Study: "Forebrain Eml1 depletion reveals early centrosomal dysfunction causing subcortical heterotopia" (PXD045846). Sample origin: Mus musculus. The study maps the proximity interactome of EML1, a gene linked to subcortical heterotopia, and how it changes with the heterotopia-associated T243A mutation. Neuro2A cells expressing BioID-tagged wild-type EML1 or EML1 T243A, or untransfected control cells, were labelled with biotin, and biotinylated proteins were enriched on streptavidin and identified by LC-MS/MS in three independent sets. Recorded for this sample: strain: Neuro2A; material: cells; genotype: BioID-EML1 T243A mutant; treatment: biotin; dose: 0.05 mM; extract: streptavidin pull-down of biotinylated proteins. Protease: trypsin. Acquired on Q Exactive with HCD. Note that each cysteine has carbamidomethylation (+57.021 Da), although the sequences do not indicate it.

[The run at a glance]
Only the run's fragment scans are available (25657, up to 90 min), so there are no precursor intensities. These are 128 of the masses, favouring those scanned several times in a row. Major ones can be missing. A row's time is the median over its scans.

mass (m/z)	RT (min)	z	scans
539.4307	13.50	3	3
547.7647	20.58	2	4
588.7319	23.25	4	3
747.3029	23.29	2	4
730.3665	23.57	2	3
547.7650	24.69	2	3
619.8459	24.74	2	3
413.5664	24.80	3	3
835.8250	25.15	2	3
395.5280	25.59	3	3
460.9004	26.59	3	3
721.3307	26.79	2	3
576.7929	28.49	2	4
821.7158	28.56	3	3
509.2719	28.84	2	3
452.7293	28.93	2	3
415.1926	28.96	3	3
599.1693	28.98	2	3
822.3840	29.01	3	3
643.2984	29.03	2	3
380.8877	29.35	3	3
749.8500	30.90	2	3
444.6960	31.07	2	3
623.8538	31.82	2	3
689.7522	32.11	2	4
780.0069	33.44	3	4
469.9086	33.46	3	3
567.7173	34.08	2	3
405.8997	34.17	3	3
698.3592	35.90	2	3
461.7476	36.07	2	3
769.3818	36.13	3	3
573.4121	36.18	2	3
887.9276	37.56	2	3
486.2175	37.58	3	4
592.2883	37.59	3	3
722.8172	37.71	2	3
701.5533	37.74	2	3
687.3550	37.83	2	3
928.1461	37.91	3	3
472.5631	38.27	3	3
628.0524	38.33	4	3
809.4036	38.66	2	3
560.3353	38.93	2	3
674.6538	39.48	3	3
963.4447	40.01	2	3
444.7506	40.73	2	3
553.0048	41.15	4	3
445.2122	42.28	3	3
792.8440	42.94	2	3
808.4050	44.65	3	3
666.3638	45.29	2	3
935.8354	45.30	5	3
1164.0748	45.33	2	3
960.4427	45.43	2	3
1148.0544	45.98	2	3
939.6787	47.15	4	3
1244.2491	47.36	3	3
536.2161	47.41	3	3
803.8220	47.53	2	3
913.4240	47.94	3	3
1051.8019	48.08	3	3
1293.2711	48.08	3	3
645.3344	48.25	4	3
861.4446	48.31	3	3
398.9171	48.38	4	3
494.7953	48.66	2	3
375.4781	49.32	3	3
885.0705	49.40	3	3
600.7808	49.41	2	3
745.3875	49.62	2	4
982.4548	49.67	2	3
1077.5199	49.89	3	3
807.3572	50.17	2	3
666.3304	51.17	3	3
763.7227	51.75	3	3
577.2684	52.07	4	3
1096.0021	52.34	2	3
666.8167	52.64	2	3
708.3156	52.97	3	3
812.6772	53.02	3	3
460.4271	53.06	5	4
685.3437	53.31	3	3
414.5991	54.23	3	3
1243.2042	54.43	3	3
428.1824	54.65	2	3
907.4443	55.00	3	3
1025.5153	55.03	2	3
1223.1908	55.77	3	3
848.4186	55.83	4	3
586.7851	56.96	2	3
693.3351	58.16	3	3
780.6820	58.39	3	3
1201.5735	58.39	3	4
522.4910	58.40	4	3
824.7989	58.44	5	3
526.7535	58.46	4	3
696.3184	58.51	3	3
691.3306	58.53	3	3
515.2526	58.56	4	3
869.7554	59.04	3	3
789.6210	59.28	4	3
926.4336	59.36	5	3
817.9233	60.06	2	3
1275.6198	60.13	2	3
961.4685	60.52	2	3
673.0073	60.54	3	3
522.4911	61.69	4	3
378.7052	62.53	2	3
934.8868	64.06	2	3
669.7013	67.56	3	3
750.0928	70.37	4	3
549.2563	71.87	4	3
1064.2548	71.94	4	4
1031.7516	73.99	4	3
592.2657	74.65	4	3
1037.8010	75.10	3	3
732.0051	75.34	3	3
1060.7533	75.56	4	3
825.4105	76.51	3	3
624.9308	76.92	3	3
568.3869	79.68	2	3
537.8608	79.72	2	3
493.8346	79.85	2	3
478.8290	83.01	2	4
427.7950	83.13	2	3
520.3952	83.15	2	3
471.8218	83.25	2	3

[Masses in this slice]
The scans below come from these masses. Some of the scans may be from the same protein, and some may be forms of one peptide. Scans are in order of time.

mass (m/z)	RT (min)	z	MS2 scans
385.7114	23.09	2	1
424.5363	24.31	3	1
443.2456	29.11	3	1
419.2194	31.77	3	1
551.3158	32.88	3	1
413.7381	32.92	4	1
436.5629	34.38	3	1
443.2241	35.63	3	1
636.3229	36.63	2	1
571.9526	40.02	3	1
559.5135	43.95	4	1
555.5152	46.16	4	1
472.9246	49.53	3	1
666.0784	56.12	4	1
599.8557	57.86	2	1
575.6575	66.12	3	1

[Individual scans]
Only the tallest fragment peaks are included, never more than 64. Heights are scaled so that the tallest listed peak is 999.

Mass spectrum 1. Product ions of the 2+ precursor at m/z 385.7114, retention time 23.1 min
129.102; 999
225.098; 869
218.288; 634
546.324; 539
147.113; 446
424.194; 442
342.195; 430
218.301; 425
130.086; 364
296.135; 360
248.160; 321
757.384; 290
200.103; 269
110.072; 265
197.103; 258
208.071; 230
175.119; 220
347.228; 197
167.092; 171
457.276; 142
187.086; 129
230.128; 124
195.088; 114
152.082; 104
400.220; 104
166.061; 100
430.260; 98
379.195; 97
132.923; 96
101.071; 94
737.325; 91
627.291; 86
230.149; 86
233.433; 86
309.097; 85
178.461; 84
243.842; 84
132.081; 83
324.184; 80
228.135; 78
Best candidate: SHAQVTK
Confidence in the match: confident
Alternatives: none
Source protein: Acetyl-CoA carboxylase 1 (Acaca, Q5SWU9)
Annotated peaks: 101.071 = immonium Q, 110.072 = immonium H, 129.102 = y(1)-H2O, 130.086 = y(1)-NH3, 147.113 = y(1), 197.103 = a(2), 200.103 = int AQ, 225.098 = b(2), 228.135 = int QV, 230.149 = y(2)-H2O, 248.160 = y(2), 296.135 = b(3), 342.195 = y(6)^2, 347.228 = y(3), 400.220 = int AQVT, 424.194 = b(4), 457.276 = y(4)-H2O, 546.324 = y(5)

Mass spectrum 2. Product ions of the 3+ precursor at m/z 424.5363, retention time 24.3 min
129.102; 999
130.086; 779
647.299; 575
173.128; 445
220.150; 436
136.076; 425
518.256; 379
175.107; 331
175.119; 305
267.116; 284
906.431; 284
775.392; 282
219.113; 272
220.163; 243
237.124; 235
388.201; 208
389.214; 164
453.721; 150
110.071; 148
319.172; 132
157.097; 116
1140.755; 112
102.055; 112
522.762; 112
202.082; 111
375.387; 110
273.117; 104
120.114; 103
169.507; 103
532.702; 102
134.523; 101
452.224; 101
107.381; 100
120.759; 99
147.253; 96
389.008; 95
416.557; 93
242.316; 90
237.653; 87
Best candidate: TTYMKEEVDR
Confidence in the match: confident
Alternatives: none
Source protein: Acetyl-CoA carboxylase 1 (Acaca, Q5SWU9)
Annotated peaks: 102.055 = immonium E, 136.076 = immonium Y, 175.107 = a(2), 175.119 = y(1), 273.117 = y(2)-NH3, 388.201 = y(6)^2, 389.214 = y(3), 453.721 = y(7)^2, 518.256 = y(4), 647.299 = y(5), 775.392 = y(6), 906.431 = y(7)

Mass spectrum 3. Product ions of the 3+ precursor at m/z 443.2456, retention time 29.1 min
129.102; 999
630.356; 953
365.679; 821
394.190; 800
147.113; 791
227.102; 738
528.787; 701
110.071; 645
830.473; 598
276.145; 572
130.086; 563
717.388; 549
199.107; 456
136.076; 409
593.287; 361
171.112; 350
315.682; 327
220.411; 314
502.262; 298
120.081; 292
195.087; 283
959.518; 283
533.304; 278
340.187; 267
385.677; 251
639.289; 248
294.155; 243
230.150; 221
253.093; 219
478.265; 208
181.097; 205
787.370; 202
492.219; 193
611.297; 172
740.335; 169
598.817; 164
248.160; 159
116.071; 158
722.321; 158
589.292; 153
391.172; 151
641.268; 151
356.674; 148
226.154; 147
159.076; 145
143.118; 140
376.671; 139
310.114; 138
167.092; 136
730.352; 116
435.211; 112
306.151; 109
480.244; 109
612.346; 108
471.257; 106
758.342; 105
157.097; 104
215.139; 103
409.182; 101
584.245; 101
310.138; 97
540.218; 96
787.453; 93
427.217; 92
Best candidate: LGTPELSPTERK
Confidence in the match: confident
Alternatives: none
Source protein: Acetyl-CoA carboxylase 1 (Acaca, Q5SWU9)
Annotated peaks: 129.102 = y(1)-H2O, 130.086 = y(1)-NH3, 143.118 = a(2), 147.113 = y(1), 171.112 = b(2), 315.682 = y(5)^2, 340.187 = int PEL, 427.217 = int PELS, 471.257 = y(8)-H2O^2, 480.244 = b(5)-H2O, 528.787 = y(9)^2, 533.304 = y(4), 598.817 = y(11)-H2O^2, 612.346 = y(5)-H2O, 630.356 = y(5), 717.388 = y(6), 830.473 = y(7), 959.518 = y(8)

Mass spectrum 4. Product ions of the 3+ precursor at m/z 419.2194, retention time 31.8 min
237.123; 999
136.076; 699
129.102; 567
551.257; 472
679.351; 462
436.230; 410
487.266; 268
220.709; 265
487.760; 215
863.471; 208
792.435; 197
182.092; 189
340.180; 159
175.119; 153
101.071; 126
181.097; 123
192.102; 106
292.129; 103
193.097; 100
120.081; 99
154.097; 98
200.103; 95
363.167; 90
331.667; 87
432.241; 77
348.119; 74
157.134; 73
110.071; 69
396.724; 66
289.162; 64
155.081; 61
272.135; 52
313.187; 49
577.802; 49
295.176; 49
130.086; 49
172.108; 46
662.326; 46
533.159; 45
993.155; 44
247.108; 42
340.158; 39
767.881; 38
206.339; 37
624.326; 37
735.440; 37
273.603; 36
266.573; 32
Best candidate: TYQAIKDFNR
Confidence in the match: confident
Alternatives: none
Source protein: Acetyl-CoA carboxylase 1 (Acaca, Q5SWU9)
Annotated peaks: 101.071 = immonium Q, 120.081 = immonium F, 136.076 = immonium Y, 172.108 = int QA-CO, 175.119 = y(1), 200.103 = int QA, 237.123 = a(2), 247.108 = b(2)-H2O, 272.135 = y(2)-NH3, 289.162 = y(2), 292.129 = int YQ, 313.187 = int QAI, 331.667 = y(5)-NH3^2, 340.180 = y(5)^2, 363.167 = int YQA, 396.724 = y(6)^2, 432.241 = y(7)^2, 436.230 = y(3), 487.266 = y(8)-H2O^2, 487.760 = y(8)-NH3^2, 551.257 = y(4), 577.802 = y(9)^2, 662.326 = y(5)-NH3, 679.351 = y(5), 792.435 = y(6), 863.471 = y(7)

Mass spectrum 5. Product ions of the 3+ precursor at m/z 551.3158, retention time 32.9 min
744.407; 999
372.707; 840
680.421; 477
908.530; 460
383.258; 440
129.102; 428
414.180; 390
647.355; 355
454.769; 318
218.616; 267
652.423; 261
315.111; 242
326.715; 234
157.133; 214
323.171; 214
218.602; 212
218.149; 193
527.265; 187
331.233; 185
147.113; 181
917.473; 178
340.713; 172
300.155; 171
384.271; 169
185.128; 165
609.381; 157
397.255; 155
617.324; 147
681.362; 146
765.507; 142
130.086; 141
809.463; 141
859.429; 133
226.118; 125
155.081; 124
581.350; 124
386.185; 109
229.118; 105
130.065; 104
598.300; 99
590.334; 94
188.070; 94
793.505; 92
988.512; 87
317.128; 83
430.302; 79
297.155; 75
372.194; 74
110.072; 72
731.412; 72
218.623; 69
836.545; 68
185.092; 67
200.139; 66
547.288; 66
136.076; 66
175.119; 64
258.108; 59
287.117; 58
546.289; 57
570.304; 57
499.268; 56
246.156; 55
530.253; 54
Best candidate: VKRPGAALDPGCVIAK
Confidence in the match: confident
Alternatives: none
Source protein: Acetyl-CoA carboxylase 1 (Acaca, Q5SWU9)
Annotated peaks: 129.102 = y(1)-H2O, 130.086 = y(1)-NH3, 147.113 = y(1), 155.081 = int PG, 157.133 = int AL-CO, 185.128 = int AL, 200.139 = y(2)-H2O, 218.149 = y(2), 226.118 = int PGA, 229.118 = int LD, 297.155 = int PGAA, 300.155 = int ALD, 315.111 = int PGC, 317.128 = int GCV, 331.233 = y(3), 340.713 = b(7)^2, 372.707 = y(7)^2, 384.271 = b(3), 397.255 = b(8)^2, 414.180 = int PGCV, 430.302 = y(4), 454.769 = b(9)^2, 527.265 = int PGCVI, 590.334 = y(5), 598.300 = int PGCVIA, 609.381 = b(6), 647.355 = y(6), 652.423 = a(7), 680.421 = b(7), 744.407 = y(7), 765.507 = a(8), 793.505 = b(8), 859.429 = y(8), 908.530 = b(9)

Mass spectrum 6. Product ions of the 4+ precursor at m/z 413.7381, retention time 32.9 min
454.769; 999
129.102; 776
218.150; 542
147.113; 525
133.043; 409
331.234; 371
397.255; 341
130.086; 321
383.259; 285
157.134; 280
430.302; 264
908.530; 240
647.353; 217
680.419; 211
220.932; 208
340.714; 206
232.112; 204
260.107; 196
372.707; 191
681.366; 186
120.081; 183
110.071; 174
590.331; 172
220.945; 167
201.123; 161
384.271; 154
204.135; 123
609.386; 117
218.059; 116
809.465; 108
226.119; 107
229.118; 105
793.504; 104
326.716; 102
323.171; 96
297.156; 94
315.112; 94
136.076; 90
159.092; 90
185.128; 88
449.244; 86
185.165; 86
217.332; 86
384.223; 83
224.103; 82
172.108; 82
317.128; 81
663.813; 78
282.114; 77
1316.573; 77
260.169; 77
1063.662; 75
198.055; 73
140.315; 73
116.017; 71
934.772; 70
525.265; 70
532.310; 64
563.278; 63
Same neutral mass as scan 5, at another charge and at about the same time. Recurring here: that scan's b(9)^2, y(1), y(2), y(3), y(4), y(5), y(6) and y(7)^2.
Best candidate: VKRPGAALDPGCVIAK
Confidence in the match: confident
Alternatives: none
Source protein: Acetyl-CoA carboxylase 1 (Acaca, Q5SWU9)
Annotated peaks: 129.102 = y(1)-H2O, 130.086 = y(1)-NH3, 133.043 = immonium C(cam), 147.113 = y(1), 157.134 = int AL-CO, 185.128 = int AL, 201.123 = y(2)-NH3, 218.059 = int GC, 218.150 = y(2), 226.119 = int PGA, 229.118 = int LD, 232.112 = int CV-CO, 260.107 = int CV, 297.156 = int PGAA, 315.112 = int PGC, 317.128 = int GCV, 331.234 = y(3), 340.714 = b(7)^2, 372.707 = y(7)^2, 384.271 = b(3), 397.255 = b(8)^2, 430.302 = y(4), 454.769 = b(9)^2, 525.265 = int PGAALD, 590.331 = y(5), 609.386 = b(6), 647.353 = y(6), 680.419 = b(7), 793.504 = b(8), 908.530 = b(9)

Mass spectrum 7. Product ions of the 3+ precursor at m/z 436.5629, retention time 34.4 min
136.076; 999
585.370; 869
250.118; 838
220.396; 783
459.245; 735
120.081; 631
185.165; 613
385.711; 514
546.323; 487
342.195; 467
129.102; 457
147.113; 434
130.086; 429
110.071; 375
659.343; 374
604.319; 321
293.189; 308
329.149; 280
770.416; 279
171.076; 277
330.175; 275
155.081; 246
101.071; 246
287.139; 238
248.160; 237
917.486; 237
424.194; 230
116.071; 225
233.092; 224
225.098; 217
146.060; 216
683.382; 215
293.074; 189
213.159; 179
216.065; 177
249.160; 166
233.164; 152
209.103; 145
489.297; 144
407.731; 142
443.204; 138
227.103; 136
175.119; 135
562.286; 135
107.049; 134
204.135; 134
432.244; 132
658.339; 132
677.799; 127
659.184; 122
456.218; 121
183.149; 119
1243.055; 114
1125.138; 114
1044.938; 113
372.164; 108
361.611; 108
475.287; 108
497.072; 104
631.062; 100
Compared with scan 1, the neutral mass is about 537.26 Da heavier. Shared peaks include that scan's y(1), y(2), y(5) and y(6)^2.
Best candidate: NYIFSHAQVTK
Confidence in the match: confident
Alternatives: none
Source protein: Acetyl-CoA carboxylase 1 (Acaca, Q5SWU9)
Annotated peaks: 101.071 = immonium Q, 110.071 = immonium H, 116.071 = y(2)-NH3^2, 120.081 = immonium F, 129.102 = y(1)-H2O, 130.086 = y(1)-NH3, 136.076 = immonium Y, 147.113 = y(1), 209.103 = int HA, 225.098 = int SH, 248.160 = y(2), 250.118 = a(2), 342.195 = y(6)^2, 372.164 = int FSH, 385.711 = y(7)^2, 424.194 = int SHAQ, 443.204 = int FSHA, 459.245 = y(8)^2, 475.287 = y(4), 546.323 = y(5), 683.382 = y(6), 770.416 = y(7), 917.486 = y(8)

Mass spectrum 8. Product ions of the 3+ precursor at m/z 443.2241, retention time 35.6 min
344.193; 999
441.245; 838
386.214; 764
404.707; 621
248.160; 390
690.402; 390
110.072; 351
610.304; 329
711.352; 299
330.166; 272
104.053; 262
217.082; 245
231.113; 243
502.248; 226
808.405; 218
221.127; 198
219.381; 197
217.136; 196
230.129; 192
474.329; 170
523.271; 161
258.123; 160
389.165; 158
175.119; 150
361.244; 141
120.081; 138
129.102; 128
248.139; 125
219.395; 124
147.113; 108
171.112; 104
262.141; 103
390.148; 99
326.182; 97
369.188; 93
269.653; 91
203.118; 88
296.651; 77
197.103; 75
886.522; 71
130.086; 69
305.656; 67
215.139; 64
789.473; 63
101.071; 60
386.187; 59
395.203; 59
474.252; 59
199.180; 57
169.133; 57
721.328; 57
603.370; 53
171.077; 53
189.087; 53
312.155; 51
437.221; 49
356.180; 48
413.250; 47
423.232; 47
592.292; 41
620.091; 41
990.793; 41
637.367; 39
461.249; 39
Best candidate: QFMLPTSHPNR
Confidence in the match: confident
Alternatives: none
Source protein: Acetyl-CoA carboxylase 1 (Acaca, Q5SWU9)
Annotated peaks: 101.071 = a(1), 104.053 = immonium M, 110.072 = immonium H, 120.081 = immonium F, 171.077 = int TS-H2O, 175.119 = y(1), 189.087 = int TS, 248.139 = a(2), 258.123 = b(2)-H2O, 262.141 = y(4)^2, 296.651 = y(5)-H2O^2, 305.656 = y(5)^2, 356.180 = y(6)^2, 369.188 = y(3)-NH3, 386.214 = y(3), 389.165 = b(3)-H2O, 390.148 = b(3)-NH3, 404.707 = y(7)^2, 437.221 = precursor-H2O^3, 461.249 = y(8)^2, 502.248 = b(4)-H2O, 523.271 = y(4), 592.292 = y(5)-H2O, 610.304 = y(5), 711.352 = y(6), 808.405 = y(7)

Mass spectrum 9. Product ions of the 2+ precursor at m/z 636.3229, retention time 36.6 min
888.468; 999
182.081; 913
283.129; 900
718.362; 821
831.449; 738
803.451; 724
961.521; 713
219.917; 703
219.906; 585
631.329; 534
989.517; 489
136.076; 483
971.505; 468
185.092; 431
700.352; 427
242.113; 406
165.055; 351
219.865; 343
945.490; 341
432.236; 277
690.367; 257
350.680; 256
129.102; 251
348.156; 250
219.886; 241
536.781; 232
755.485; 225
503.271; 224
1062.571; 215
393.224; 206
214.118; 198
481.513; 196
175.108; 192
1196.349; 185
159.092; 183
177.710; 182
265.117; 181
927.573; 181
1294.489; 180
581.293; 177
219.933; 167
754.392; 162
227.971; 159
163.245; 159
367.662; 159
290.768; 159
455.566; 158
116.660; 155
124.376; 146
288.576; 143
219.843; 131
Best candidate: RFQAQSLGTTY
Confidence in the match: confident
Alternatives: none
Source protein: Acetyl-CoA carboxylase 1 (Acaca, Q5SWU9) (or a close relative)
Annotated peaks: 136.076 = immonium Y, 182.081 = y(1), 265.117 = y(2)-H2O, 283.129 = y(2), 350.680 = b(6)-H2O^2, 432.236 = b(3), 503.271 = b(4), 536.781 = b(10)-H2O^2, 631.329 = b(5), 690.367 = a(6), 700.352 = b(6)-H2O, 718.362 = b(6), 803.451 = a(7), 831.449 = b(7), 888.468 = b(8), 961.521 = a(9), 971.505 = b(9)-H2O, 989.517 = b(9)

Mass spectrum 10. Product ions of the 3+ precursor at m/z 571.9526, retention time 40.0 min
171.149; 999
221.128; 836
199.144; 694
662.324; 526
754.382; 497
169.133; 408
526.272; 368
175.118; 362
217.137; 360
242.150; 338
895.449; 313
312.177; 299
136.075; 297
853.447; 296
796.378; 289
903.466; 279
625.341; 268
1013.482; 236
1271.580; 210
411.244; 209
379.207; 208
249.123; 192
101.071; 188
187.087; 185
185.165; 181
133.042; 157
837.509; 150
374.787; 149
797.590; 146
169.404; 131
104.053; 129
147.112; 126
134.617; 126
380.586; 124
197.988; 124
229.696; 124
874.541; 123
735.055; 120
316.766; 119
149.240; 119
Best candidate: VVIMNGSCVEVDVHR
Confidence in the match: confident
Alternatives: none
Source protein: Acetyl-CoA carboxylase 1 (Acaca, Q5SWU9)
Annotated peaks: 104.053 = immonium M, 133.042 = immonium C(cam), 171.149 = a(2), 175.118 = y(1), 199.144 = b(2), 312.177 = y(2), 411.244 = y(3), 526.272 = y(4), 625.341 = y(5), 754.382 = y(6), 853.447 = y(7), 1013.482 = y(8), 1271.580 = y(11)

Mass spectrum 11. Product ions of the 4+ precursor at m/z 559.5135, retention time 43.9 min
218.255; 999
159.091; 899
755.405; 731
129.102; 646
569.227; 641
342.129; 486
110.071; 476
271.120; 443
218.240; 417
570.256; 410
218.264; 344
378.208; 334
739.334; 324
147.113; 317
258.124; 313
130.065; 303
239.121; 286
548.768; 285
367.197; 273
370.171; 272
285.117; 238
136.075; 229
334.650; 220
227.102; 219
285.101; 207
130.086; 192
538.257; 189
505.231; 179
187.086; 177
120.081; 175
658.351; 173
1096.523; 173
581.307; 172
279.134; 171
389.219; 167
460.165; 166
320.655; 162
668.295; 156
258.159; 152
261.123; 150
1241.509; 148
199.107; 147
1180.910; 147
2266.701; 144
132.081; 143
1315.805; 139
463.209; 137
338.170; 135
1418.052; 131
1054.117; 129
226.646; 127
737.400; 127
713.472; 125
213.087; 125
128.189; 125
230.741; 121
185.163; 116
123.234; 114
Best candidate: HM[Oxidation]FHVAWVDPEDPYKGYK
Confidence in the match: confident
Alternatives: none
Source protein: Acetyl-CoA carboxylase 1 (Acaca, Q5SWU9)
Annotated peaks: 110.071 = immonium H, 120.081 = immonium F, 129.102 = y(1)-H2O, 130.086 = y(1)-NH3, 136.075 = immonium Y, 147.113 = y(1), 159.091 = immonium W, 199.107 = int PE-CO, 213.087 = int DP, 227.102 = int PE, 258.124 = int AW, 261.123 = int PY, 285.101 = b(2), 285.117 = b(4)^2, 334.650 = b(5)^2, 342.129 = int DPE, 367.197 = y(3), 370.171 = b(6)^2, 378.208 = y(6)^2, 389.219 = int PYK, 463.209 = b(7)^2, 505.231 = b(4)-CH4SO, 548.768 = y(9)^2, 569.227 = b(4), 570.256 = b(9)^2, 658.351 = y(5), 668.295 = b(5), 739.334 = b(6), 755.405 = y(6), 1096.523 = y(9)

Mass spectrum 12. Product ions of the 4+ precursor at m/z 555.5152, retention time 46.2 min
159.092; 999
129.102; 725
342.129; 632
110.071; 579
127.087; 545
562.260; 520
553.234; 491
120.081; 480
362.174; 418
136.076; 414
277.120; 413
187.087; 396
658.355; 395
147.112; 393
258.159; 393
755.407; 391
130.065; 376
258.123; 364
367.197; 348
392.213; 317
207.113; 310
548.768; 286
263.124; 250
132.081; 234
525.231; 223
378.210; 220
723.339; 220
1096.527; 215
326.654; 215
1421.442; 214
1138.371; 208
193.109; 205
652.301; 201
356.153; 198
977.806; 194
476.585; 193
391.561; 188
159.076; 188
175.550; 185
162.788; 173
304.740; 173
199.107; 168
Relative to scan 11, the neutral mass is about 15.99 Da lighter. Shared peaks include that scan's y(1), y(3), y(5), y(6), y(6)^2, y(9) and y(9)^2. Moved by the same mass, divided by the ion's charge: that scan's b(4) to 553.234, b(4)^2 to 277.120, b(5) to 652.301, b(5)^2 to 326.654, b(6) to 723.339.
Best candidate: HMFHVAWVDPEDPYKGYK
Confidence in the match: fairly confident
Alternatives: none
Source protein: Acetyl-CoA carboxylase 1 (Acaca, Q5SWU9)
Annotated peaks: 110.071 = immonium H, 120.081 = immonium F, 129.102 = y(1)-H2O, 136.076 = immonium Y, 147.112 = y(1), 159.092 = immonium W, 258.123 = int AW, 277.120 = b(4)^2, 326.654 = b(5)^2, 342.129 = int DPE, 362.174 = b(6)^2, 367.197 = y(3), 378.210 = y(6)^2, 548.768 = y(9)^2, 553.234 = b(4), 562.260 = b(9)^2, 652.301 = b(5), 658.355 = y(5), 723.339 = b(6), 755.407 = y(6), 1096.527 = y(9)

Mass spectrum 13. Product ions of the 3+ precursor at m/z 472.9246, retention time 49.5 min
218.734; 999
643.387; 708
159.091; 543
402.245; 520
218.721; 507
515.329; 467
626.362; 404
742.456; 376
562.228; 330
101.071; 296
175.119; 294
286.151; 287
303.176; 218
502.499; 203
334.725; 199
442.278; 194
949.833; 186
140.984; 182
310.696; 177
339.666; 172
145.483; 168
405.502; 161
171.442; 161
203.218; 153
Best candidate: MNTQSIVQLVQR
Confidence in the match: confident
Alternatives: none
Source protein: Acetyl-CoA carboxylase 1 (Acaca, Q5SWU9) (or a close relative)
Annotated peaks: 101.071 = immonium Q, 175.119 = y(1), 286.151 = y(2)-NH3, 303.176 = y(2), 402.245 = y(3), 515.329 = y(4), 562.228 = b(5), 626.362 = y(5)-NH3, 643.387 = y(5), 742.456 = y(6)

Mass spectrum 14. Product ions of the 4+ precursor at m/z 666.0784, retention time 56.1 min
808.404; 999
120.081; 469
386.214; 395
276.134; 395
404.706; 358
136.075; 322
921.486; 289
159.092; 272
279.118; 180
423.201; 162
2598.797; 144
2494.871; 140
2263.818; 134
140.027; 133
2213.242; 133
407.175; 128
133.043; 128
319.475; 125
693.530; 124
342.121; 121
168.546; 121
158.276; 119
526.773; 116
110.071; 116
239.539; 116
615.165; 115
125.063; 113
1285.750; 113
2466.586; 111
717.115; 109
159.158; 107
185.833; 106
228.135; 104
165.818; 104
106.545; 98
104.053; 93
Relative to scan 8, this peptide measures about 1333.63 Da heavier. Shared peaks include scan 8's y(3), y(7) and y(7)^2.
Best candidate: QLKDNTCVVEFQFMLPTSHPNR
Confidence in the match: tentative
Alternatives: none
Source protein: Acetyl-CoA carboxylase 1 (Acaca, Q5SWU9), if the peptide is right
Annotated peaks: 104.053 = immonium M, 110.071 = immonium H, 120.081 = immonium F, 133.043 = immonium C(cam), 276.134 = int FQ, 279.118 = int FM, 386.214 = y(3), 404.706 = y(7)^2, 407.175 = int QFM, 423.201 = int FQF, 526.773 = y(9)^2, 808.404 = y(7), 921.486 = y(8)

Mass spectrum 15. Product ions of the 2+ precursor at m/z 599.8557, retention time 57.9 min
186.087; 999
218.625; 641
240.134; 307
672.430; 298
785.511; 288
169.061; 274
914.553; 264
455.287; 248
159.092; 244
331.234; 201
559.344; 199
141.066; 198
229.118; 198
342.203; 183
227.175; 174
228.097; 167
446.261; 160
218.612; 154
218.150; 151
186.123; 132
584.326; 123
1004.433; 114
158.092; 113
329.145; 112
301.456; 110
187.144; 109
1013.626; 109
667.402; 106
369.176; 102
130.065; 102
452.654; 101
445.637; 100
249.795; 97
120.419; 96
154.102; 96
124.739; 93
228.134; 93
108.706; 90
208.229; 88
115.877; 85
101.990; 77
Best candidate: ANVELIIDIAK
Confidence in the match: tentative
Alternatives: ANVELILDIAK (tentative)
I/L variants: identical fragment masses.
Source protein: Acetyl-CoA carboxylase 1 (Acaca, Q5SWU9) (or a close relative)
Annotated peaks for the first candidate: 158.092 = a(2), 169.061 = b(2)-NH3, 186.087 = b(2), 218.150 = y(2), 227.175 = int LI, 229.118 = int VE, 331.234 = y(3), 342.203 = int VEL, 446.261 = y(4), 455.287 = int VELI, 559.344 = y(5), 672.430 = y(6), 785.511 = y(7), 914.553 = y(8), 1013.626 = y(9)

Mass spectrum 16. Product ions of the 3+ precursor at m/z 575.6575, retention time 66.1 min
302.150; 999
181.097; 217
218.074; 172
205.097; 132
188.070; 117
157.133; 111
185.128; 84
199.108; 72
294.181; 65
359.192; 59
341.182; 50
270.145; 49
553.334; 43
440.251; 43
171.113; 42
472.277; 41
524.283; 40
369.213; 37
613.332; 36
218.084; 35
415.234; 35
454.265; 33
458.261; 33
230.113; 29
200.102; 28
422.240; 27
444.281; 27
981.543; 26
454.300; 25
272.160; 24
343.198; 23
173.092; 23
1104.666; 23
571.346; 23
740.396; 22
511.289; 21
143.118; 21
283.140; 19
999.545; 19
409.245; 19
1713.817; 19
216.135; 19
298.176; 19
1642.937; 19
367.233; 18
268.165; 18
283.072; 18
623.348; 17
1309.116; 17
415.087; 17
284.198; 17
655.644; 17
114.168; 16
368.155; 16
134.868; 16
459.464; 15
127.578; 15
Best candidate: IASSIVAQTAGIPTLPW
Confidence in the match: confident
Alternatives: none
Source protein: Acetyl-CoA carboxylase 1 (Acaca, Q5SWU9)
Annotated peaks: 143.118 = int VA-CO, 157.133 = a(2), 171.113 = int VA, 173.092 = int TA, 181.097 = int PT-H2O, 185.128 = b(2), 199.108 = int PT, 200.102 = int AQ, 205.097 = y(1), 230.113 = int QT, 268.165 = int GIP, 272.160 = b(3), 284.198 = int IVA, 302.150 = y(2), 341.182 = b(4)-H2O, 343.198 = int TAGI, 359.192 = b(4), 369.213 = int GIPT, 409.245 = int PTLP, 415.234 = y(3), 444.281 = a(5), 454.265 = b(5)-H2O, 472.277 = b(5), 553.334 = b(6)-H2O, 571.346 = b(6), 613.332 = y(5), 981.543 = b(11)-H2O, 999.545 = b(11)

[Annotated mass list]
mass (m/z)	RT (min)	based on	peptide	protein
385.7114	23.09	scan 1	SHAQVTK	Acaca
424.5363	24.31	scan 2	TTYMKEEVDR	Acaca
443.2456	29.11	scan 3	LGTPELSPTERK	Acaca
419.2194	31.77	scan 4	TYQAIKDFNR	Acaca
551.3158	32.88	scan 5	VKRPGAALDPGCVIAK	Acaca
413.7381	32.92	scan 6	VKRPGAALDPGCVIAK	Acaca
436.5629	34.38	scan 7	NYIFSHAQVTK	Acaca
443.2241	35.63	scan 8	QFMLPTSHPNR	Acaca
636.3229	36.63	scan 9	RFQAQSLGTTY	Acaca (or a close relative)
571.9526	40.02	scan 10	VVIMNGSCVEVDVHR	Acaca
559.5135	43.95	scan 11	HM[Oxidation]FHVAWVDPEDPYKGYK	Acaca
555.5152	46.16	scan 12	HMFHVAWVDPEDPYKGYK	Acaca
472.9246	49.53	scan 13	MNTQSIVQLVQR	Acaca (or a close relative)
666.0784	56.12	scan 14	QLKDNTCVVEFQFMLPTSHPNR (uncertain)	Acaca, if the peptide is right
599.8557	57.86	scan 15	ANVELIIDIAK (I or L uncertain)	Acaca (or a close relative)
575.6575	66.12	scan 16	IASSIVAQTAGIPTLPW	Acaca

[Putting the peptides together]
- Scans 1, 2, 3, 4, 5, 6, 7, 8, 9, 10, 11, 12, 13, 15 and 16: 13 peptides of Acetyl-CoA carboxylase 1 (Acaca, Q5SWU9). These scans cover residues 187-197, 243-259, 693-707, 723-732, 801-816, 962-973, 1025-1035, 1180-1190, 1586-1596, 1731-1748, 2025-2034 and 2150-2161 of its 2345 residues. 3 of the peptides could also come from a close relative. Scan 14 may belong here too.